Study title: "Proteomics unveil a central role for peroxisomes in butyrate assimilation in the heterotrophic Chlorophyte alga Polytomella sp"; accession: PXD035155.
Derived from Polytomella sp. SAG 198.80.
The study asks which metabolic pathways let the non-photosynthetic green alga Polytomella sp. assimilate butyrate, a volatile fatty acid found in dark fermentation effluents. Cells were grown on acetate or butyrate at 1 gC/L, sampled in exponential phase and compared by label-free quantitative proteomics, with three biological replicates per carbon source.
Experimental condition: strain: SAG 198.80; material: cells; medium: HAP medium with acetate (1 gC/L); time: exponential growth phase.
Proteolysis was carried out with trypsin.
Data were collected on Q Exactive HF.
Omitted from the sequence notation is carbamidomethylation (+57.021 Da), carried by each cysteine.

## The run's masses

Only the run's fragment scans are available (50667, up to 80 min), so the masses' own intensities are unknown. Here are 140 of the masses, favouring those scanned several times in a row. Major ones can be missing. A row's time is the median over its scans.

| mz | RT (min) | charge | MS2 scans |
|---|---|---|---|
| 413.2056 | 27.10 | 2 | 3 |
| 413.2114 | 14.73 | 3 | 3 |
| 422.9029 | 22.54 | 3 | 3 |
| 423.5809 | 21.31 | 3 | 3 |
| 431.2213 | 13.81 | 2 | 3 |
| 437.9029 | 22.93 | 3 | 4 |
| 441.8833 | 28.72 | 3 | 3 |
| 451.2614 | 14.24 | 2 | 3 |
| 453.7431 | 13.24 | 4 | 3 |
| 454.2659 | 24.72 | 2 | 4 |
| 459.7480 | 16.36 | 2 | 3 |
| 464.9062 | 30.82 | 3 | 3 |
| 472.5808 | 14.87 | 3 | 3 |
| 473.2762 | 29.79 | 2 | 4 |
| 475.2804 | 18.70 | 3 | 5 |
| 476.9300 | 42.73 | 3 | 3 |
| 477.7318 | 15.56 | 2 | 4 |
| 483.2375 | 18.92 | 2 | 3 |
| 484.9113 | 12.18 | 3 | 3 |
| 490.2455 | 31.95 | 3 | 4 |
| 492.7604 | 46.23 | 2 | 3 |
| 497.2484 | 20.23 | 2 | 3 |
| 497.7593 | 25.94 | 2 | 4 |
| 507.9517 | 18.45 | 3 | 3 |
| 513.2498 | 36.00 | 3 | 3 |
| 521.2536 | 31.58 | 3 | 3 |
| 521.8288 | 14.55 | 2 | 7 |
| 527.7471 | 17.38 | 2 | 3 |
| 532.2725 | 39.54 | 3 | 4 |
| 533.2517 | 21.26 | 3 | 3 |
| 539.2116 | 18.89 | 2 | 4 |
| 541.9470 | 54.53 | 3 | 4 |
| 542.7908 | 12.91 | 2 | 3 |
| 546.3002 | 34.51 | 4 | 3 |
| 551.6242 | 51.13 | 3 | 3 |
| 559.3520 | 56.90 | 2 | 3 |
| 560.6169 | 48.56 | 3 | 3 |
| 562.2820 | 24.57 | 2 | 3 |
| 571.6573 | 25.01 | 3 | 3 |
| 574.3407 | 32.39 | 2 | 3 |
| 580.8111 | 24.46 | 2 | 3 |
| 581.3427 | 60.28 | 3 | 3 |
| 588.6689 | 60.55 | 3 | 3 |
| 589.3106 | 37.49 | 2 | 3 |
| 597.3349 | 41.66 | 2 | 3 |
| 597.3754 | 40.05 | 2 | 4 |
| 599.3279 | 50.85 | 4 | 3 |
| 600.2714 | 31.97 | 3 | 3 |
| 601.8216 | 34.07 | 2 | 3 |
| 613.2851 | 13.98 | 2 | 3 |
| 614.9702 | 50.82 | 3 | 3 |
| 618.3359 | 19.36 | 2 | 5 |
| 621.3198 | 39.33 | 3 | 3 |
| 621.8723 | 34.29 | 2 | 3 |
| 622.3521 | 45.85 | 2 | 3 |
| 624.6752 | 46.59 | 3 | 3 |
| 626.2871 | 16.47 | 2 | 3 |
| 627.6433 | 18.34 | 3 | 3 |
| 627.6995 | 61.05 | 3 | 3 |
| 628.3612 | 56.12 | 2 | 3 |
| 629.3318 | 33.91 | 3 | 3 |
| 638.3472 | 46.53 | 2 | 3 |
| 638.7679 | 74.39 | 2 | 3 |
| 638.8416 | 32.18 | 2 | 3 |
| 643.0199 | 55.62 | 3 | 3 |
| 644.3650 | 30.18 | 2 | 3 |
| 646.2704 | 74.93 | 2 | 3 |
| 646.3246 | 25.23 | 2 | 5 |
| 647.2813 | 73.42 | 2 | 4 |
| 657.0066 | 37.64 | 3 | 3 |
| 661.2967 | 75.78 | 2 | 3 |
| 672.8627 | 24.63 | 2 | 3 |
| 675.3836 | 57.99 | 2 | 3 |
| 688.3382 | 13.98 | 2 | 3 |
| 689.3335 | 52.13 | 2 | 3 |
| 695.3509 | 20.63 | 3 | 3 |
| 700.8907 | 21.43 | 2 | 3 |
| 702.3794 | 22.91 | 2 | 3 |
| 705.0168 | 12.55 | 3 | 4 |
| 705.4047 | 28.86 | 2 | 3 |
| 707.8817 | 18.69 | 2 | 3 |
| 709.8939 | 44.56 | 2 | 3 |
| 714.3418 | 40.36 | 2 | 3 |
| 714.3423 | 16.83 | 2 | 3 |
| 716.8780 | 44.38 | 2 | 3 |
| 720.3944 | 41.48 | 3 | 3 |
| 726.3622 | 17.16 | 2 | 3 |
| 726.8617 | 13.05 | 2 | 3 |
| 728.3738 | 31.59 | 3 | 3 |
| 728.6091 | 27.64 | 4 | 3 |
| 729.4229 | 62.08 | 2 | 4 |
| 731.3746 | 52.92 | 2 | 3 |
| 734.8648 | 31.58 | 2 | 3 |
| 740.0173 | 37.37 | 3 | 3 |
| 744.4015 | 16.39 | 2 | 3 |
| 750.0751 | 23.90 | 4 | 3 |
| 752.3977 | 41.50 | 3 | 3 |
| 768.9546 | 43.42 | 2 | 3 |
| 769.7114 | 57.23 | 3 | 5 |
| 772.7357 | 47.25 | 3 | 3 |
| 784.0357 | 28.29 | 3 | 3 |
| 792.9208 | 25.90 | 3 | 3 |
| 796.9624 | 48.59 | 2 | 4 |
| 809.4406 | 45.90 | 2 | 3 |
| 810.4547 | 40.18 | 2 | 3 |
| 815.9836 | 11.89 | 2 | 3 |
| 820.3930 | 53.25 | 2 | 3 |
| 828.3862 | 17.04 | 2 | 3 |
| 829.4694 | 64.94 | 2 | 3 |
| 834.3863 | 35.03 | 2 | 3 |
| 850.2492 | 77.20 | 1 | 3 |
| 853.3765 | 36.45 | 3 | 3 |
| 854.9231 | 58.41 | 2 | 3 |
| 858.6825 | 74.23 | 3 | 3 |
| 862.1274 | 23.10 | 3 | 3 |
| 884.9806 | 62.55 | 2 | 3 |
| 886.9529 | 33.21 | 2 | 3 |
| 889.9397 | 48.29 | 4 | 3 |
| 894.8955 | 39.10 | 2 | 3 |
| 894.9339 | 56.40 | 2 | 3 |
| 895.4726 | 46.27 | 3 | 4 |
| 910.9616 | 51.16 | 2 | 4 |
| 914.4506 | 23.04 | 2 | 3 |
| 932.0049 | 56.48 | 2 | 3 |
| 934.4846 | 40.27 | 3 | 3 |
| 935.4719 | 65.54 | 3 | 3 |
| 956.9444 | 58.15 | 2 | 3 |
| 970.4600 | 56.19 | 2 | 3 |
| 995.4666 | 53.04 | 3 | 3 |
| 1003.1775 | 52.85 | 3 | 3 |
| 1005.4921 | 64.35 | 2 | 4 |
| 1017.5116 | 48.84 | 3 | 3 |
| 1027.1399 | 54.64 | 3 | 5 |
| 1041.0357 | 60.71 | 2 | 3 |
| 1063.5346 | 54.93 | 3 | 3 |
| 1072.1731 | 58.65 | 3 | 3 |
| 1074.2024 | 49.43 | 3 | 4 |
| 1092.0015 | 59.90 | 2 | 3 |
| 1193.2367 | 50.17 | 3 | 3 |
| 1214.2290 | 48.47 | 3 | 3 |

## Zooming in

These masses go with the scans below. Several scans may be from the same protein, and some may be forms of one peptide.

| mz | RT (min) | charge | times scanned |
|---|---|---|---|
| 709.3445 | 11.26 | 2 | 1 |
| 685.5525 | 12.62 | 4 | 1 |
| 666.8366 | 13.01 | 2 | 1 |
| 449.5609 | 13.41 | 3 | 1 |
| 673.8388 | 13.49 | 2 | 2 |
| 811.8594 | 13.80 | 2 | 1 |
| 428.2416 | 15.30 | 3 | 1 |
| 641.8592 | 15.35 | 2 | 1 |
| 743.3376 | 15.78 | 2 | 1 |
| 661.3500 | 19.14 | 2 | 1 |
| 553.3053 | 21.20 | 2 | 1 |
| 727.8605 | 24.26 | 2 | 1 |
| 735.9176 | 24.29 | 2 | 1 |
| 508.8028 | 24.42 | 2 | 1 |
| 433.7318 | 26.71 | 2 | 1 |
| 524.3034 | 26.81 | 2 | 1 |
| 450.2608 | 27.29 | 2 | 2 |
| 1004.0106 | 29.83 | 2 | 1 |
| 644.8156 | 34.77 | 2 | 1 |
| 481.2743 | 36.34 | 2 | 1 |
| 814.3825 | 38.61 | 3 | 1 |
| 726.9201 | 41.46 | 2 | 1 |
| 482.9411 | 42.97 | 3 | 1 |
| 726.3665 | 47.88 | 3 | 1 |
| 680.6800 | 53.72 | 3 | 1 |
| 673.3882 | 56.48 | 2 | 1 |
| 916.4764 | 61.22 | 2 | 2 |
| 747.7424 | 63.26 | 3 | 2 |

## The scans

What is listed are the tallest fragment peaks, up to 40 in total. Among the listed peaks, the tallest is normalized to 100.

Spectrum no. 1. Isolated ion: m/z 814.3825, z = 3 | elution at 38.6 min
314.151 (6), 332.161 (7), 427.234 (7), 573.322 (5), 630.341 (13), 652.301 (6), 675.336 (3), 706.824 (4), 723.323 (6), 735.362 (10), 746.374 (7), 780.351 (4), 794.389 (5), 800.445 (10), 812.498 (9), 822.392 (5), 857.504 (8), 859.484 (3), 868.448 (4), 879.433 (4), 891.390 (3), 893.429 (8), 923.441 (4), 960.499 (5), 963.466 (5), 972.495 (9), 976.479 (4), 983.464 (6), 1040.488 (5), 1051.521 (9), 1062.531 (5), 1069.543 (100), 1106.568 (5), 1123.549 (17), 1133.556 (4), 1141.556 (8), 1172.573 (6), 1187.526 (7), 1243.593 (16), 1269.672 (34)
Fragment matches: nothing assigned
Best hit: no confident match

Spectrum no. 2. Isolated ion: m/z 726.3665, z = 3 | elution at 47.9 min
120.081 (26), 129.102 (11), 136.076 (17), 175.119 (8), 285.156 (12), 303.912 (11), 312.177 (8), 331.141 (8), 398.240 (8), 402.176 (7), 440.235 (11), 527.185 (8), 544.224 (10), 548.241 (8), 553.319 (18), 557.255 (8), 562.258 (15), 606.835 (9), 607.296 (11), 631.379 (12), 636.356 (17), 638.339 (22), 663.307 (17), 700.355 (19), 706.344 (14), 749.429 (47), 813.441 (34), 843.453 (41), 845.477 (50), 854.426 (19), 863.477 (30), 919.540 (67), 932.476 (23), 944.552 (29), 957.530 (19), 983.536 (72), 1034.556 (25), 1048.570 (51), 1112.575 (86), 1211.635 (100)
Fragment matches:
120.081	imm F
136.076	imm Y
175.119	y1
285.156	internal-ANV
312.177	y2
440.235	y3
553.319	y4
636.356	y5-CH4SO
700.355	y5
813.441	y6
919.540	y8-CH4SO
983.536	y8
1112.575	y9
Best hit: FGGNANVELYEGLLM(+15.99)LQHR
Certainty: firm
Next best: nothing close
Source protein: amidophosphoribosyltransferase (PPAR00522_LOCUS5685, A0A7S0UV96, Polytomella parva)

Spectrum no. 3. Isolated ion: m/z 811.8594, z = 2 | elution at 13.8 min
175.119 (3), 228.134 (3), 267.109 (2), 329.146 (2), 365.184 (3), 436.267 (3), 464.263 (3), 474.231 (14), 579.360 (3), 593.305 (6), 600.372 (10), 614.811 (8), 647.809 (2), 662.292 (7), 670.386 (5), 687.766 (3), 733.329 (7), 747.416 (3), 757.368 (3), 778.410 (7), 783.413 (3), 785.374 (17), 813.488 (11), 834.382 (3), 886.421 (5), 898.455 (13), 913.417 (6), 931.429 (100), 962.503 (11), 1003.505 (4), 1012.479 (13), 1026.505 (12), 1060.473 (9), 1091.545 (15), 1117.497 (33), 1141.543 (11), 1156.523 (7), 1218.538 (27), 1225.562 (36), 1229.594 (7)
Fragment matches:
175.119	y1
474.231	y4
662.292	y6
733.329	y7
834.382	y8
913.417	y9-H2O
931.429	y9
1060.473	y10
1117.497	y11
1218.538	y12
Best hit: GLSM(+15.99)TGEPTAGMPSDR
Certainty: firm
Next best: nothing close
Source protein: Membrane insertase YidC/Oxa/ALB C-terminal domain-containing protein (PPAR00522_LOCUS14519, A0A7S0VCD6, Polytomella parva)

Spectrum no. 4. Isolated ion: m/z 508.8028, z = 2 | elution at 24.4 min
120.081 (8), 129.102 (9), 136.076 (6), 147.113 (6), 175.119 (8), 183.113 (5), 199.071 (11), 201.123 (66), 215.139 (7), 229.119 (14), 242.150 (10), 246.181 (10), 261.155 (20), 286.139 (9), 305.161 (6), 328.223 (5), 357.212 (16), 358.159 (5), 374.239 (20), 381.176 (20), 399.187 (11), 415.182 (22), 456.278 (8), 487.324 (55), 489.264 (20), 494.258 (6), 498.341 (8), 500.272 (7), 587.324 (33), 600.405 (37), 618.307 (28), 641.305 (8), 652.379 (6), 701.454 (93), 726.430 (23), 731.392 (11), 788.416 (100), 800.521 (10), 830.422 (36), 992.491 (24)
Fragment matches:
129.102	y1-H2O
147.113	y1
199.071	b2-H2O
246.181	y2
328.223	internal-TLL
357.212	y3-NH3
374.239	y3
399.187	b4-H2O
456.278	internal-TLLQ
487.324	y4
600.405	y5
701.454	y6
800.521	y7
Best hit: ESVTLLQVK
Certainty: firm
Next best: nothing close
Source protein: Coatomer subunit delta (PPAR00522_LOCUS19927, A0A6U0YUR0, Polytomella parva)

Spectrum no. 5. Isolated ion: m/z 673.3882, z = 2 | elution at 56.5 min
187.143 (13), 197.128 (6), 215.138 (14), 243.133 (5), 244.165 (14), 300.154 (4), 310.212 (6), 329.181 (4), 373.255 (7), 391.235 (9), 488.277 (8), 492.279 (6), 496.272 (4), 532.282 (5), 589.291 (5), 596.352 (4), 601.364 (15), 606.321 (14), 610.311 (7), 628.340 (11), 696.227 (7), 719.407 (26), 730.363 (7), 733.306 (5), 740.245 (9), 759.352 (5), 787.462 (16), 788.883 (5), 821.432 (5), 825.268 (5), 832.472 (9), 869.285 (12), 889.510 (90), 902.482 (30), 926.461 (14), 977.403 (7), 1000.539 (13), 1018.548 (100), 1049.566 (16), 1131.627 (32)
Fragment matches:
187.143	a2
197.128	b2-H2O
215.138	b2
243.133	internal-IE
244.165	y2
300.154	internal-IEG
310.212	b3-H2O
329.181	internal-LNT
391.235	y3
492.279	y4
496.272	b5-H2O
589.291	y5-NH3
606.321	y5
719.407	y6
889.510	y8
1000.539	y9-H2O
1018.548	y9
1131.627	y10
Best hit: LTIEGLLNTFPK
Certainty: firm
Next best: nothing close
Source protein: Coatomer subunit delta (PPAR00522_LOCUS19927, A0A6U0YUR0, Polytomella parva)

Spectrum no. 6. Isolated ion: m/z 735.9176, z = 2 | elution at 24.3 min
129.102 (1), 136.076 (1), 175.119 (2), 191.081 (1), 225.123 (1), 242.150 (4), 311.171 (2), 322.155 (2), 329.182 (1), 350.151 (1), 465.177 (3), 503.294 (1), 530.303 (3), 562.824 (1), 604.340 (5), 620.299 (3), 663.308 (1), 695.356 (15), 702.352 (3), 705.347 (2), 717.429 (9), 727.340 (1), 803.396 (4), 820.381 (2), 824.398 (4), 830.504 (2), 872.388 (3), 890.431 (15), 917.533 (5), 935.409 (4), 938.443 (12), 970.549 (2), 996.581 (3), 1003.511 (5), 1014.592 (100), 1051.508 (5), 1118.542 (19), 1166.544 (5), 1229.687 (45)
Fragment matches:
175.119	y1
225.123	b2-NH3
242.150	b2
311.171	b3-H2O
329.182	b3
503.294	y5
562.824	y11-H2O++
604.340	y6
717.429	y7
830.504	y8
917.533	y9
996.581	y10-H2O
1014.592	y10
1229.687	y12
Best hit: LQSQPSIITGGTLR
Certainty: firm
Next best: nothing close
Source protein: Uncharacterized protein (PPAR00522_LOCUS17364, A0A7S0YKU7, Polytomella parva)

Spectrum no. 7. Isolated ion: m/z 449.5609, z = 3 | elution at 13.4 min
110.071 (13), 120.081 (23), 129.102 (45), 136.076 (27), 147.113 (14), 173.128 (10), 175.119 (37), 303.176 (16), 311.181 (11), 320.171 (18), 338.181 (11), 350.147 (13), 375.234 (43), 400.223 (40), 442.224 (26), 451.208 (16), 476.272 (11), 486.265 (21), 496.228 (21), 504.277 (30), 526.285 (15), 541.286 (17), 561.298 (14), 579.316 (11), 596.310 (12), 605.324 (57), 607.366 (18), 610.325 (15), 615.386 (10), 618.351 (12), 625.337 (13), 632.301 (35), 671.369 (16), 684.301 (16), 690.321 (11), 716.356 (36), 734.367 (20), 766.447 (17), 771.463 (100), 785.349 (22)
Fragment matches:
110.071	imm H
120.081	imm F
175.119	y1
350.147	b3-NH3
375.234	y3
486.265	y4-H2O
496.228	b4-H2O
504.277	y4
605.324	y5
716.356	y6-H2O
734.367	y6
Best hit: QHTFVETESIR
Certainty: firm
Next best: nothing close
Source protein: Coatomer subunit delta (PPAR00522_LOCUS19927, A0A6U0YUR0, Polytomella parva)

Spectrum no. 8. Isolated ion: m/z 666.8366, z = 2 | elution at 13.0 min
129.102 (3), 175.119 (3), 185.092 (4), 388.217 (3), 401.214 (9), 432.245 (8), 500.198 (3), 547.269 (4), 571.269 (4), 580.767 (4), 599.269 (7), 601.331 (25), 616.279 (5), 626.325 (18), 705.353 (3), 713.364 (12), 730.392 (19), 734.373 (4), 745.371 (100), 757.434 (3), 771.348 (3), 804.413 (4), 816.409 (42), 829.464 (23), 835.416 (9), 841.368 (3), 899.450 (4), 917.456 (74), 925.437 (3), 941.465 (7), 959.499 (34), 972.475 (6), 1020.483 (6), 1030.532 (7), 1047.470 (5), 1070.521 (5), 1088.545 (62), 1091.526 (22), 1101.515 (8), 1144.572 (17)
Fragment matches:
129.102	y1-H2O
432.245	y4
500.198	internal-PTDEG
547.269	y5
599.269	internal-PTDEGV
745.371	y7
816.409	y8
899.450	y9-H2O
917.456	y9
1030.532	y10
1144.572	y12
Best hit: STGGLTAPTDEGVK
Certainty: firm
Next best: nothing close
Source protein: NIPSNAP domain-containing protein (PPAR00522_LOCUS12547, A0A6U0WDE2, Polytomella parva)

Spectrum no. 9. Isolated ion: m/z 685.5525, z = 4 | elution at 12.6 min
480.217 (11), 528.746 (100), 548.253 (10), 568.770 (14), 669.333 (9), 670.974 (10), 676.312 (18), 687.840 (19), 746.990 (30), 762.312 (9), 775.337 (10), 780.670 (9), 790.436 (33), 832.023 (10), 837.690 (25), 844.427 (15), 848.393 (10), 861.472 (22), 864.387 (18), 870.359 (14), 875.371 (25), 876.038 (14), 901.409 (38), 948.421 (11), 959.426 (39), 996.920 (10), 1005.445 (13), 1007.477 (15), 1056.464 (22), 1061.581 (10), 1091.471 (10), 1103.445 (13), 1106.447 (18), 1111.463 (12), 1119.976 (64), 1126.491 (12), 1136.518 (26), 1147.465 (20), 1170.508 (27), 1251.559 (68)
Fragment matches:
568.770	y9++
746.990	y19+++
780.670	y20+++
837.690	y22+++
844.427	y7
876.038	y23+++
996.920	y16-NH3++
1005.445	y16++
1007.477	y8
1091.471	y18++
1111.463	y19-NH3++
1119.976	y19++
1136.518	y9
1170.508	y20++
1251.559	y10
Best hit: IDGNTGGDDRDQMIDEYNRPNSEK
Certainty: good
Next best: nothing close
Source protein: Uncharacterized protein (PPAR00522_LOCUS17364, A0A7S0YKU7, Polytomella parva)

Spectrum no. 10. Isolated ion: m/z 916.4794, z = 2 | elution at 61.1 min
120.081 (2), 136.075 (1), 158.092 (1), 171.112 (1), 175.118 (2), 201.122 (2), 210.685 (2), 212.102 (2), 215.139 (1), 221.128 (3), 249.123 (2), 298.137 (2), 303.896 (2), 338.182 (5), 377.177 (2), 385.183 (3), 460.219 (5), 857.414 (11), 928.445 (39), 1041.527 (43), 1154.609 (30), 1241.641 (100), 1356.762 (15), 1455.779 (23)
Fragment matches:
120.081	imm F
136.075	imm Y
158.092	y1-NH3
175.118	y1
201.122	internal-IS
215.139	internal-TI
221.128	a2
249.123	b2
338.182	y2
377.177	b3
460.219	b4-H2O
857.414	y6
928.445	y7
1041.527	y8
1154.609	y9
1241.641	y10
1455.779	y12
Best hit: TFQTISLLAYLNEYR
Certainty: firm
Next best: nothing close
Source protein: Uncharacterized protein (PPAR00522_LOCUS17364, A0A7S0YKU7, Polytomella parva)

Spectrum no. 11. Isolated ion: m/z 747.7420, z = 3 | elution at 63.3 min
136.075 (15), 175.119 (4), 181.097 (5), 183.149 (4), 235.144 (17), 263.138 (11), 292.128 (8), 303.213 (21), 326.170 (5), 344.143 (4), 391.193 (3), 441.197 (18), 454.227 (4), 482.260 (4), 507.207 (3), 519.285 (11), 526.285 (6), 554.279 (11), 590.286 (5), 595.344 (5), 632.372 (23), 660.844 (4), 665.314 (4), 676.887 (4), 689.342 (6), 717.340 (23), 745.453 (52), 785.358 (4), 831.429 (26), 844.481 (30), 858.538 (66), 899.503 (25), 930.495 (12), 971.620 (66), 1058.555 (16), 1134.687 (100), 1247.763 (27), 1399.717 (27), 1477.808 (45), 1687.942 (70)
Fragment matches:
136.075	imm Y
175.119	y1
235.144	a2
263.138	b2
292.128	internal-YQ
303.213	y2
326.170	internal-PLD
344.143	internal-LDD
441.197	internal-PLDD
454.227	internal-QPLD
507.207	internal-DDLY
519.285	y4
554.279	internal-PLDDL
632.372	y5
717.340	internal-PLDDLY
745.453	y6
844.481	y14++
858.538	y7
899.503	y15-H2O++
971.620	y8
1134.687	y9
1247.763	y10
1477.808	y12
1687.942	y14
Best hit: YVYQPLDDLYILLITDKR
Certainty: firm
Next best: nothing close
Source protein: Coatomer subunit delta (PPAR00522_LOCUS19927, A0A6U0YUR0, Polytomella parva)
Looks chimeric with: DCPLQDLPMIQVLQQASER [z=3] - y3 391.193, y5 590.286, y7 831.429, y8 930.495, y9 1058.555

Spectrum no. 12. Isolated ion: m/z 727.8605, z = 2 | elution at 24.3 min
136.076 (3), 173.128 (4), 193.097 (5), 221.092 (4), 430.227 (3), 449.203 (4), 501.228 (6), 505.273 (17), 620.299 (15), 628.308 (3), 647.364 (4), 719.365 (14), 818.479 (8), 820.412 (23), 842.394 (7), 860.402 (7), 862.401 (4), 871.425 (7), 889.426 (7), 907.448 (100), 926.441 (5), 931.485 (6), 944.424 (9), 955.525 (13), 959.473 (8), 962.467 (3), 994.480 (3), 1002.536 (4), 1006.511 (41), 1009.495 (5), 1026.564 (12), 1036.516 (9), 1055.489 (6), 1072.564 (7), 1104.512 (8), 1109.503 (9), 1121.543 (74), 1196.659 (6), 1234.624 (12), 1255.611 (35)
Fragment matches:
136.076	imm Y
193.097	a2
221.092	b2
449.203	b4
505.273	y5
620.299	y6
719.365	y7
820.412	y8
907.448	y9
1006.511	y10
1104.512	y11-NH3
1121.543	y11
1234.624	y12
Best hit: GYIDVSTVDAATSR
Certainty: firm
Next best: nothing close
Source protein: Uncharacterized protein (PPAR00522_LOCUS3661, A0A7S0Y986, Polytomella parva)
Looks chimeric with: ERAESISSVLYPNDSTPEGK [z=3] - y4 430.227, y9 944.424, b9 959.473, b10 1072.564

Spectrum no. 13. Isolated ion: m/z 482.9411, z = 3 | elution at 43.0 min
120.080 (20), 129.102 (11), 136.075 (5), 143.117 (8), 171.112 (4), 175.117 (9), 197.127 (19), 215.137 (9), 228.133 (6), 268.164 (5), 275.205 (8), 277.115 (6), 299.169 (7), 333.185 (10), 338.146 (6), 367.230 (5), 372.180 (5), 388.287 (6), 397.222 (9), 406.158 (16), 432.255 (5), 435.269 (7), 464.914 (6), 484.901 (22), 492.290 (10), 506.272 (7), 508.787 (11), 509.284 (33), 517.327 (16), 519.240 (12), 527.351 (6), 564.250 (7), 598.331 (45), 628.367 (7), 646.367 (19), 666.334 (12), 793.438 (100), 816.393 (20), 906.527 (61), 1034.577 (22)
Fragment matches:
120.080	imm F
129.102	y1-H2O
143.117	internal-AV-CO
171.112	internal-AV
215.137	a2
228.133	internal-VQ
275.205	y2
277.115	internal-FE
299.169	internal-AVQ
388.287	y3
397.222	y6++
406.158	internal-FEE
508.787	y8-H2O++
509.284	y8-NH3++
517.327	y4
519.240	internal-IFEE
646.367	y5
793.438	y6
906.527	y7
1034.577	y8
Best hit: ELAVQIFEELKK
Certainty: firm
Next best: nothing close
Source protein: ATP-dependent RNA helicase (PPAR00522_LOCUS11585, A0A7S0V261, Polytomella parva)

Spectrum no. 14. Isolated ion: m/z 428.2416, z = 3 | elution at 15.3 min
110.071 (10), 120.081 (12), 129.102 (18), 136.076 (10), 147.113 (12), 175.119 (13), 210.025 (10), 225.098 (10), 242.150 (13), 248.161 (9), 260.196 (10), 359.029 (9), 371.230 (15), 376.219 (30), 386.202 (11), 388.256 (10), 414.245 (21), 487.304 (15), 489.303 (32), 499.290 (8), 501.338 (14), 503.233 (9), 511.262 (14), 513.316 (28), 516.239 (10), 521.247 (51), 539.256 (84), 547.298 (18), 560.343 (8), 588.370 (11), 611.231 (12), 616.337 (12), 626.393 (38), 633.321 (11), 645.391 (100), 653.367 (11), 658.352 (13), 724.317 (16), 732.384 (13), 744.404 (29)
Fragment matches:
110.071	imm H
129.102	y1-H2O
147.113	y1
225.098	b2
242.150	internal-IQ
260.196	y2
371.230	y3-NH3
386.202	internal-GSIQ
388.256	y3
501.338	y4
511.262	a6
521.247	b6-H2O
539.256	b6
588.370	y5
645.391	y6
Best hit: HSVTGGVGSIQLK
Certainty: firm
Next best: nothing close
Source protein: Uncharacterized protein (PPAR00522_LOCUS6499, A0A7S0URW2, Polytomella parva)

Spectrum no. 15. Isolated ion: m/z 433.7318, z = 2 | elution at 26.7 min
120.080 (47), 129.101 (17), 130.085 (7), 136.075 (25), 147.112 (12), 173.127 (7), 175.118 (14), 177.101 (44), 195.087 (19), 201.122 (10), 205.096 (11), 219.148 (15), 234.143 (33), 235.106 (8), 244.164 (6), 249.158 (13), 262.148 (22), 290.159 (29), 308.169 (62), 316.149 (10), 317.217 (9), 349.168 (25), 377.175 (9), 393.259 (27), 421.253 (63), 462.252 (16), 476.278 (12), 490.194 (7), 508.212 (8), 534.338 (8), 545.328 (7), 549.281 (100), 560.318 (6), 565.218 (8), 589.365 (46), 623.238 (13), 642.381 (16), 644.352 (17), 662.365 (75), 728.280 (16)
Fragment matches:
120.080	imm F
129.101	y1-H2O
130.085	y1-NH3
147.112	y1
173.127	internal-LS-CO
177.101	a2
201.122	internal-LS
205.096	b2
234.143	y2
316.149	internal-SLD
349.168	y3
462.252	y4
549.281	y5
644.352	y6-H2O
662.365	y6
Best hit: GFLSLDSK
Certainty: firm
Next best: nothing close
Source protein: Uncharacterized protein (PPAR00522_LOCUS6499, A0A7S0URW2, Polytomella parva)

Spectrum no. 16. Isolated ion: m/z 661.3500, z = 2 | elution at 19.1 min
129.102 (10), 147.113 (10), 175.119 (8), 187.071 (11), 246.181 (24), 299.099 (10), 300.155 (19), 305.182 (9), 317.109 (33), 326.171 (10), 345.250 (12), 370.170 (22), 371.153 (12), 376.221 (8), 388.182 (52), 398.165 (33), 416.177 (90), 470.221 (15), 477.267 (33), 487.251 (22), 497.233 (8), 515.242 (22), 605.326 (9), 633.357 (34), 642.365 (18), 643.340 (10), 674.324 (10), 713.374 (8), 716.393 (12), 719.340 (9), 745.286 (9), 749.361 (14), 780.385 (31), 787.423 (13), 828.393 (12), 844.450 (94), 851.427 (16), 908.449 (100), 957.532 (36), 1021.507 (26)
Fragment matches:
129.102	y1-H2O
147.113	y1
187.071	b2
300.155	b3
305.182	y3
376.221	y4
477.267	y5
633.357	y7
716.393	y8-CH4SO
780.385	y8
844.450	y10-CH4SO
851.427	y9
908.449	y10
957.532	y11-CH4SO
Best hit: EGILGAM(+15.99)GVTATGK picked at isotope +1
Certainty: firm
Next best: nothing close
Source protein: Uncharacterized protein (PPAR00522_LOCUS6499, A0A7S0URW2, Polytomella parva)

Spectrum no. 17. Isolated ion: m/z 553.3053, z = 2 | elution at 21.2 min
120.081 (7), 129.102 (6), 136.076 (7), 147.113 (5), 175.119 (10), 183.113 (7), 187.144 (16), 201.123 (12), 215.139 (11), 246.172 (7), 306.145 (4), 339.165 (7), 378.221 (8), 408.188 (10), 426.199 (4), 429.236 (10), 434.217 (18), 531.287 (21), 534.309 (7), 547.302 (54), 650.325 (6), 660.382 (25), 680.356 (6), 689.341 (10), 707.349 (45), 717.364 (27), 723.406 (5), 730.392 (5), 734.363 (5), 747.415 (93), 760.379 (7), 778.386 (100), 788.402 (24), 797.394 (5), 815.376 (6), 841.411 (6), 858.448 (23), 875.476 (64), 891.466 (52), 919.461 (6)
Fragment matches:
175.119	y1
187.144	a2
215.139	b2
650.325	y5
689.341	y6-H2O
707.349	y6
760.379	y7-H2O
778.386	y7
891.466	y8
Best hit: TLIAGTLTCR
Certainty: firm
Next best: nothing close
Source protein: Glucose-6-phosphate 1-dehydrogenase (PPAR00522_LOCUS2316, A0A7S0UPM6, Polytomella parva)

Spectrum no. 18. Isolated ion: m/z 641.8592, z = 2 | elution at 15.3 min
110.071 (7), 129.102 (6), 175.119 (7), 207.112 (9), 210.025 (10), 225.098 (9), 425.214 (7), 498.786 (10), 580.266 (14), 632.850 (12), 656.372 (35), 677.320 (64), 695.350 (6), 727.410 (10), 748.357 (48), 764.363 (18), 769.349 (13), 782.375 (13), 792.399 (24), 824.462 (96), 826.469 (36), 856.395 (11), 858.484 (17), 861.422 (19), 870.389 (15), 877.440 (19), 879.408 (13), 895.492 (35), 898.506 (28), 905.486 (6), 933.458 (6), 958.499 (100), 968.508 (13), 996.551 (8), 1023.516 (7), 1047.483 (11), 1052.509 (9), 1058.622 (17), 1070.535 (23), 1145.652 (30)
Fragment matches:
110.071	imm H
129.102	y1-H2O
225.098	b2
425.214	b4
632.850	parent-H2O++
695.350	b8
764.363	b9-H2O
782.375	b9
877.440	b10-H2O
1023.516	b11
1058.622	y11
1145.652	y12
Best hit: HSVTGGVGSIQLK
Certainty: firm
Next best: nothing close
Source protein: Uncharacterized protein (PPAR00522_LOCUS6499, A0A7S0URW2, Polytomella parva)

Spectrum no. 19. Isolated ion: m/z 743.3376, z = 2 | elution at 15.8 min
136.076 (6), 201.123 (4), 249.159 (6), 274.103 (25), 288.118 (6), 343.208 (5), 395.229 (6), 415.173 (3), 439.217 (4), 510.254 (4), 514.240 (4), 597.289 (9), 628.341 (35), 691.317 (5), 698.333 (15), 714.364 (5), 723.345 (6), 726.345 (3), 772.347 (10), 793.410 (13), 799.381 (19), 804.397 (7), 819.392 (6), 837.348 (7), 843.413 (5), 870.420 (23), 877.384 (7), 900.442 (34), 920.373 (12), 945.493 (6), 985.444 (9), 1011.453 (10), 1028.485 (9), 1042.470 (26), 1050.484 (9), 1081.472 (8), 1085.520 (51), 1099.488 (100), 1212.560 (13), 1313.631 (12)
Fragment matches: nothing assigned
Best hit: no reliable match

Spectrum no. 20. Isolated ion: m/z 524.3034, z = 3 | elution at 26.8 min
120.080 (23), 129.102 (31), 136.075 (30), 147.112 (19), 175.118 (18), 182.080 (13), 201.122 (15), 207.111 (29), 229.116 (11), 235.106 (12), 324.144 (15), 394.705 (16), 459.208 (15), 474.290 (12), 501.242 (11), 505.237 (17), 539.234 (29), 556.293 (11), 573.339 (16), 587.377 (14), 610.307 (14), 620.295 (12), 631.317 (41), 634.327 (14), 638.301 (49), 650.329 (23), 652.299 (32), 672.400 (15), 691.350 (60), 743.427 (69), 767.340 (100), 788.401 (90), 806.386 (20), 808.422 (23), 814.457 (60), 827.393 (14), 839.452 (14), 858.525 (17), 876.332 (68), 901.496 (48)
Fragment matches:
120.080	b3-H2O++
129.102	y1-H2O
147.112	y1
474.290	y4
587.377	y5
610.307	b6-H2O
Best hit: KAGLEEKDLIDVIK
Certainty: tentative
Next best: nothing close
Source protein: Uncharacterized protein (PPAR00522_LOCUS3661, A0A7S0Y986, Polytomella parva), if the peptide is right

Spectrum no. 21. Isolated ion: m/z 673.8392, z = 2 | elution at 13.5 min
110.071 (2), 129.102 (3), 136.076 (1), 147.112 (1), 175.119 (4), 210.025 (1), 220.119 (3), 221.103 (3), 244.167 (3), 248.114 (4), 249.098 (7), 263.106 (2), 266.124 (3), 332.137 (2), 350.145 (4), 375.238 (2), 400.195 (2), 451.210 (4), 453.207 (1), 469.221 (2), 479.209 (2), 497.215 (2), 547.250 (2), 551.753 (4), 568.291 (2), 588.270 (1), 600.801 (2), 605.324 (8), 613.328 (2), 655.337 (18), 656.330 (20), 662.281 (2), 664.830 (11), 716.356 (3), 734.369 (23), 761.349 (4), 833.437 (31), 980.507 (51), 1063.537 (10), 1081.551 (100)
Same neutral mass as scan 7, at another charge and at about the same time. The peaks in common include scan 7's y1, y3, y5 and y6.
Fragment matches:
110.071	imm H
175.119	y1
248.114	b2-H2O
249.098	b2-NH3
266.124	b2
350.145	b3-NH3
375.238	y3
497.215	b4-NH3
600.801	y10-H2O++
605.324	y5
664.830	parent-H2O++
716.356	y6-H2O
734.369	y6
833.437	y7
980.507	y8
1063.537	y9-H2O
1081.551	y9
Best hit: QHTFVETESIR
Certainty: firm
Next best: nothing close
Source protein: Coatomer subunit delta (PPAR00522_LOCUS19927, A0A6U0YUR0, Polytomella parva)

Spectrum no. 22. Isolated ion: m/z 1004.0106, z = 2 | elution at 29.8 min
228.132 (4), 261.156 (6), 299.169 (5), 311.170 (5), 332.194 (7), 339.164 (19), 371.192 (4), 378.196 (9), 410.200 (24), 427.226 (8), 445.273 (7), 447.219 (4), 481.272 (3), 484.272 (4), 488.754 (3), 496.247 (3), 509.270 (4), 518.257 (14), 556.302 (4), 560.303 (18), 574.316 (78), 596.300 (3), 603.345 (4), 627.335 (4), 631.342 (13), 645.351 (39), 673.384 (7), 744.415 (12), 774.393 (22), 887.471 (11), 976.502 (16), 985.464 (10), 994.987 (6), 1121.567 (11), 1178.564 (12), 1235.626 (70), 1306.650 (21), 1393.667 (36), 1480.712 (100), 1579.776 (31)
Fragment matches:
228.132	b2
261.156	internal-FL
299.169	internal-VGAA
339.164	b4-NH3
378.196	y4
410.200	b5-NH3
427.226	b5
509.270	b6-NH3
556.302	y6-H2O
574.316	y6
596.300	b7-NH3
627.335	y7-H2O
645.351	y7
774.393	y8
887.471	y9
994.987	parent-NH3++
1121.567	y11
1235.626	y13
1306.650	y14
1393.667	y15
1480.712	y16
1579.776	y17
Best hit: QVGAAVSSAGGSFLEAPVSGSK picked at isotope +1
Certainty: firm
Next best: nothing close
Source protein: Uncharacterized protein (PPAR00522_LOCUS3661, A0A7S0Y986, Polytomella parva)

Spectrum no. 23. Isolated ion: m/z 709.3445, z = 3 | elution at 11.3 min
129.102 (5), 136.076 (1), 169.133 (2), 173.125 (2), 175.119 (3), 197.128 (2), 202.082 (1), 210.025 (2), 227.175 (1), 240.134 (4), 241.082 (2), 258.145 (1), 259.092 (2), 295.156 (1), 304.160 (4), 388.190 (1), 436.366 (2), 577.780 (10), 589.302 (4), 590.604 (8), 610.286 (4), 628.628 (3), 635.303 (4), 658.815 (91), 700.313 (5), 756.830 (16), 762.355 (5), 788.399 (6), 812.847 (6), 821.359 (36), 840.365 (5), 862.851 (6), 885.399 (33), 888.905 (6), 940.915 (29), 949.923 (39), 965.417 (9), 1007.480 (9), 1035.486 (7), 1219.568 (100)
Fragment matches:
175.119	y1
227.175	b2
295.156	y4++
304.160	y2
388.190	y6++
577.780	y9++
589.302	y4
590.604	y14+++
635.303	y10++
756.830	y12++
812.847	y13-NH3++
821.359	y13++
885.399	y14++
940.915	y15-H2O++
949.923	y15++
Best hit: LLEKENEDLHEADREER picked at isotope +1
Certainty: firm
Next best: nothing close
Source protein: Uncharacterized protein (PPAR00522_LOCUS17364, A0A7S0YKU7, Polytomella parva)

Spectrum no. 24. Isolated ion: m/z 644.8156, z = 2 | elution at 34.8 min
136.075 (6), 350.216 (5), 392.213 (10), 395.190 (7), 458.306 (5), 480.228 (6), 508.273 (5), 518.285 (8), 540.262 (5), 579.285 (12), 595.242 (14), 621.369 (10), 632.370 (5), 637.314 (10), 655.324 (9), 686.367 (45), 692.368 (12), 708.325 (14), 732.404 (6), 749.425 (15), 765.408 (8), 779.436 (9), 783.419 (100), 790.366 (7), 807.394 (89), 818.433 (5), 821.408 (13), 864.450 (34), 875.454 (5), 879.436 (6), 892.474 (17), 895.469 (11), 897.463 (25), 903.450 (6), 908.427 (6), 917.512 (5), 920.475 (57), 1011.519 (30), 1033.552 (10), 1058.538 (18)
Fragment matches:
136.075	imm Y
458.306	y4
579.285	y9-NH3++
621.369	y5
732.404	y6-NH3
749.425	y6
864.450	y7
1011.519	y8
Best hit: GGYFDQYGIIR
Certainty: firm
Next best: nothing close
Source protein: Glucose-6-phosphate 1-dehydrogenase (PPAR00522_LOCUS2316, A0A7S0UPM6, Polytomella parva)

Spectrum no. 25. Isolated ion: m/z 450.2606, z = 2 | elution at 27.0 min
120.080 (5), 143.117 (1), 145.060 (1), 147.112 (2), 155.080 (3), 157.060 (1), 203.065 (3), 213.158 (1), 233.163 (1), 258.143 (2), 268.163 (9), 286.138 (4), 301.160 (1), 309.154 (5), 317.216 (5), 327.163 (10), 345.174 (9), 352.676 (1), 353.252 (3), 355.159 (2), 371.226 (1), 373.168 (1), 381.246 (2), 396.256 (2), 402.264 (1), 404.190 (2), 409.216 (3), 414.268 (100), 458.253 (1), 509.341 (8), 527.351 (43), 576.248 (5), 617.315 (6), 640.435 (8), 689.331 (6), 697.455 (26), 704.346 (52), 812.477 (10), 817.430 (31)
Fragment matches:
147.112	y1
203.065	b2
317.216	y3
697.455	y7
812.477	y8
Best hit: SDPILGGLK
Certainty: tentative
Next best: nothing close
Source protein: Uncharacterized protein (PPAR00522_LOCUS7997, A0A7S0YBW7, Polytomella parva), if the peptide is right

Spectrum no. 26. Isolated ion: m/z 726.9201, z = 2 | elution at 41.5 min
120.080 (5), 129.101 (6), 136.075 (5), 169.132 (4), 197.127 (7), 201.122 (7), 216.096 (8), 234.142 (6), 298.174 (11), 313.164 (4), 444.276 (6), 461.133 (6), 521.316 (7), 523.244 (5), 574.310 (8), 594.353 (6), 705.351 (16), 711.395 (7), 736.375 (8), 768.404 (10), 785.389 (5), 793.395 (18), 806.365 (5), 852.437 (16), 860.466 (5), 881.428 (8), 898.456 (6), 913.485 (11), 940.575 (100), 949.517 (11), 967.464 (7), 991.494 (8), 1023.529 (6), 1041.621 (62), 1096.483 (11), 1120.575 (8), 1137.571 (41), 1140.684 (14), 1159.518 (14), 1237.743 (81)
Fragment matches:
129.101	y1-H2O
169.132	internal-PV-CO
197.127	internal-PV
201.122	internal-VT
216.096	b2
234.142	y2
298.174	internal-PVT
521.316	y10++
594.353	internal-PALQAL
940.575	y9
1041.621	y10
1140.684	y11
1237.743	y12
Best hit: SQPVTPALQALLSK
Certainty: good
Next best: nothing close
Source protein: ATP-dependent RNA helicase (PPAR00522_LOCUS11585, A0A7S0V261, Polytomella parva)

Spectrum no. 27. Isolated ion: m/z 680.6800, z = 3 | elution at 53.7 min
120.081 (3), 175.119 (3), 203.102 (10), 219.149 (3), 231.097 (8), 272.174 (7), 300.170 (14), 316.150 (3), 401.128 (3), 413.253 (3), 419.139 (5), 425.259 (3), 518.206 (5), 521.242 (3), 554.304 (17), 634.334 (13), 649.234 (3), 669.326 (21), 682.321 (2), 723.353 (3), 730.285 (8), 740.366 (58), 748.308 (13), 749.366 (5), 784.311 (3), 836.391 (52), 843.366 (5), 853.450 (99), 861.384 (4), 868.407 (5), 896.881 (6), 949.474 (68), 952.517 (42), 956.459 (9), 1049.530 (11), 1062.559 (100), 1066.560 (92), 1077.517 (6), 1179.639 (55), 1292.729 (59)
Fragment matches:
175.119	y1
203.102	a2
231.097	b2
316.150	internal-SEV
419.139	internal-ESDS
425.259	y3
554.304	y4
649.234	b6
669.326	y5
730.285	b7-H2O
740.366	y6
748.308	b7
843.366	b8-H2O
853.450	y7
861.384	b8
952.517	y8
956.459	b9-H2O
1049.530	y9-NH3
1066.560	y9
1179.639	y10
1292.729	y11
Best hit: TESDSEVLLNVLADEIHR
Certainty: firm
Next best: nothing close
Source protein: amidophosphoribosyltransferase (PPAR00522_LOCUS5685, A0A7S0UV96, Polytomella parva)
Looks chimeric with: IWLLSDLSCVR [z=2] - b2 300.170, b3 413.253, y5 634.334, y7 836.391, y8 949.474, y9 1062.559

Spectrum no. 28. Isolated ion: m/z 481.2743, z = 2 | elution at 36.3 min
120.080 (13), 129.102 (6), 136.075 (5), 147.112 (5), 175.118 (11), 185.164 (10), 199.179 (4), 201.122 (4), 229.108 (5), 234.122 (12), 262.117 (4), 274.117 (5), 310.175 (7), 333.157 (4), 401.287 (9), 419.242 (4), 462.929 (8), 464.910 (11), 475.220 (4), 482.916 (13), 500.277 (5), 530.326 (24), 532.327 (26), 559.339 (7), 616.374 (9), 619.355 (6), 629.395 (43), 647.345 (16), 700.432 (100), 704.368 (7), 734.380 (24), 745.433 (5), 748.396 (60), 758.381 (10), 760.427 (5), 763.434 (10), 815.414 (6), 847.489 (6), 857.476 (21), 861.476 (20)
Fragment matches:
120.080	imm F
175.118	y1
234.122	a2
262.117	b2
333.157	b3
401.287	y3
530.326	y4
629.395	y5
700.432	y6
847.489	y7
Best hit: NFAVELLR
Certainty: firm
Next best: nothing close
Source protein: Serine/threonine-protein kinase TOR (PPAR00522_LOCUS12789, A0A7S0V0L0, Polytomella parva)

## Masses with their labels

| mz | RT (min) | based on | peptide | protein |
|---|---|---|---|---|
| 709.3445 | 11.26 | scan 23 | LLEKENEDLHEADREER picked at isotope +1 | Uncharacterized protein (A0A7S0YKU7) |
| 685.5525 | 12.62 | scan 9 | IDGNTGGDDRDQMIDEYNRPNSEK | Uncharacterized protein (A0A7S0YKU7) |
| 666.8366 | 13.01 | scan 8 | STGGLTAPTDEGVK | NIPSNAP domain-containing protein (A0A6U0WDE2) |
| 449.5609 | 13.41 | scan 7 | QHTFVETESIR | Coatomer subunit delta (A0A6U0YUR0) |
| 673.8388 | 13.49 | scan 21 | QHTFVETESIR | Coatomer subunit delta (A0A6U0YUR0) |
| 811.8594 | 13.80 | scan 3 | GLSM(+15.99)TGEPTAGMPSDR | Membrane insertase YidC/Oxa/ALB C-terminal domain-containing protein (A0A7S0VCD6) |
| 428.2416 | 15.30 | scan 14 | HSVTGGVGSIQLK | Uncharacterized protein (A0A7S0URW2) |
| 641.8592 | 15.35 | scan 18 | HSVTGGVGSIQLK | Uncharacterized protein (A0A7S0URW2) |
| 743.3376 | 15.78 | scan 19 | no label | - |
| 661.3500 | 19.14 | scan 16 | EGILGAM(+15.99)GVTATGK picked at isotope +1 | Uncharacterized protein (A0A7S0URW2) |
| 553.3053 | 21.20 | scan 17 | TLIAGTLTCR | Glucose-6-phosphate 1-dehydrogenase (A0A7S0UPM6) |
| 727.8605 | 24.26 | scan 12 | GYIDVSTVDAATSR | Uncharacterized protein (A0A7S0Y986) |
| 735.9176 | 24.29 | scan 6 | LQSQPSIITGGTLR | Uncharacterized protein (A0A7S0YKU7) |
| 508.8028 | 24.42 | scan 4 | ESVTLLQVK | Coatomer subunit delta (A0A6U0YUR0) |
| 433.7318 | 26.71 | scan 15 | GFLSLDSK | Uncharacterized protein (A0A7S0URW2) |
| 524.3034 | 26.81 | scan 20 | KAGLEEKDLIDVIK (uncertain) | Uncharacterized protein (A0A7S0Y986), if the peptide is right |
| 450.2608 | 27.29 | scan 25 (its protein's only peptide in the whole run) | SDPILGGLK (only a guess) | Uncharacterized protein (A0A7S0YBW7), if the peptide is right (rests on one peptide) |
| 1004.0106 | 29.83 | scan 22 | QVGAAVSSAGGSFLEAPVSGSK picked at isotope +1 | Uncharacterized protein (A0A7S0Y986) |
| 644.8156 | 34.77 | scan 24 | GGYFDQYGIIR | Glucose-6-phosphate 1-dehydrogenase (A0A7S0UPM6) |
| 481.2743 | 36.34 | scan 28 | NFAVELLR | Serine/threonine-protein kinase TOR (A0A7S0V0L0) |
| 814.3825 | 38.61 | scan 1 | no label | - |
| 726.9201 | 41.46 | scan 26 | SQPVTPALQALLSK | ATP-dependent RNA helicase (A0A7S0V261) |
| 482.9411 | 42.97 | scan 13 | ELAVQIFEELKK | ATP-dependent RNA helicase (A0A7S0V261) |
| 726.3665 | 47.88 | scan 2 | FGGNANVELYEGLLM(+15.99)LQHR | amidophosphoribosyltransferase (A0A7S0UV96) |
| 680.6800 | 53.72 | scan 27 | TESDSEVLLNVLADEIHR | amidophosphoribosyltransferase (A0A7S0UV96) |
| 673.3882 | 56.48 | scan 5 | LTIEGLLNTFPK | Coatomer subunit delta (A0A6U0YUR0) |
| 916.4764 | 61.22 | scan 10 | TFQTISLLAYLNEYR | Uncharacterized protein (A0A7S0YKU7) |
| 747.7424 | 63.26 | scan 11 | YVYQPLDDLYILLITDKR | Coatomer subunit delta (A0A6U0YUR0) |

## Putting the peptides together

- Scans 2 and 27: 2 peptides of amidophosphoribosyltransferase (PPAR00522_LOCUS5685, A0A7S0UV96, Polytomella parva). These scans cover residues 93-111 and 212-229 of its 601 residues.
- Scans 4, 5, 7, 11 and 21: 4 peptides of Coatomer subunit delta (PPAR00522_LOCUS19927, A0A6U0YUR0, Polytomella parva). These scans cover residues 27-38, 45-73 and 123-131 of its 253 residues.
- Scans 6, 9, 10 and 23: 4 peptides of Uncharacterized protein (PPAR00522_LOCUS17364, A0A7S0YKU7, Polytomella parva). These scans cover residues 152-165, 196-210, 513-536 and 1006-1022 of its 1025 residues.
- Scans 12 and 22: 2 peptides of Uncharacterized protein (PPAR00522_LOCUS3661, A0A7S0Y986, Polytomella parva). These scans cover residues 177-212 of its 374 residues. Scan 20 may belong here too.
- Scans 13 and 26: 2 peptides of ATP-dependent RNA helicase (PPAR00522_LOCUS11585, A0A7S0V261, Polytomella parva). These scans cover residues 149-160 and 445-458 of its 561 residues.
- Scans 14, 15, 16 and 18: 3 peptides of Uncharacterized protein (PPAR00522_LOCUS6499, A0A7S0URW2, Polytomella parva). These scans cover residues 39-51, 55-62 and 245-258 of its 276 residues.
- Scans 17 and 24: 2 peptides of Glucose-6-phosphate 1-dehydrogenase (PPAR00522_LOCUS2316, A0A7S0UPM6, Polytomella parva). These scans cover residues 147-156 and 321-331 of its 591 residues.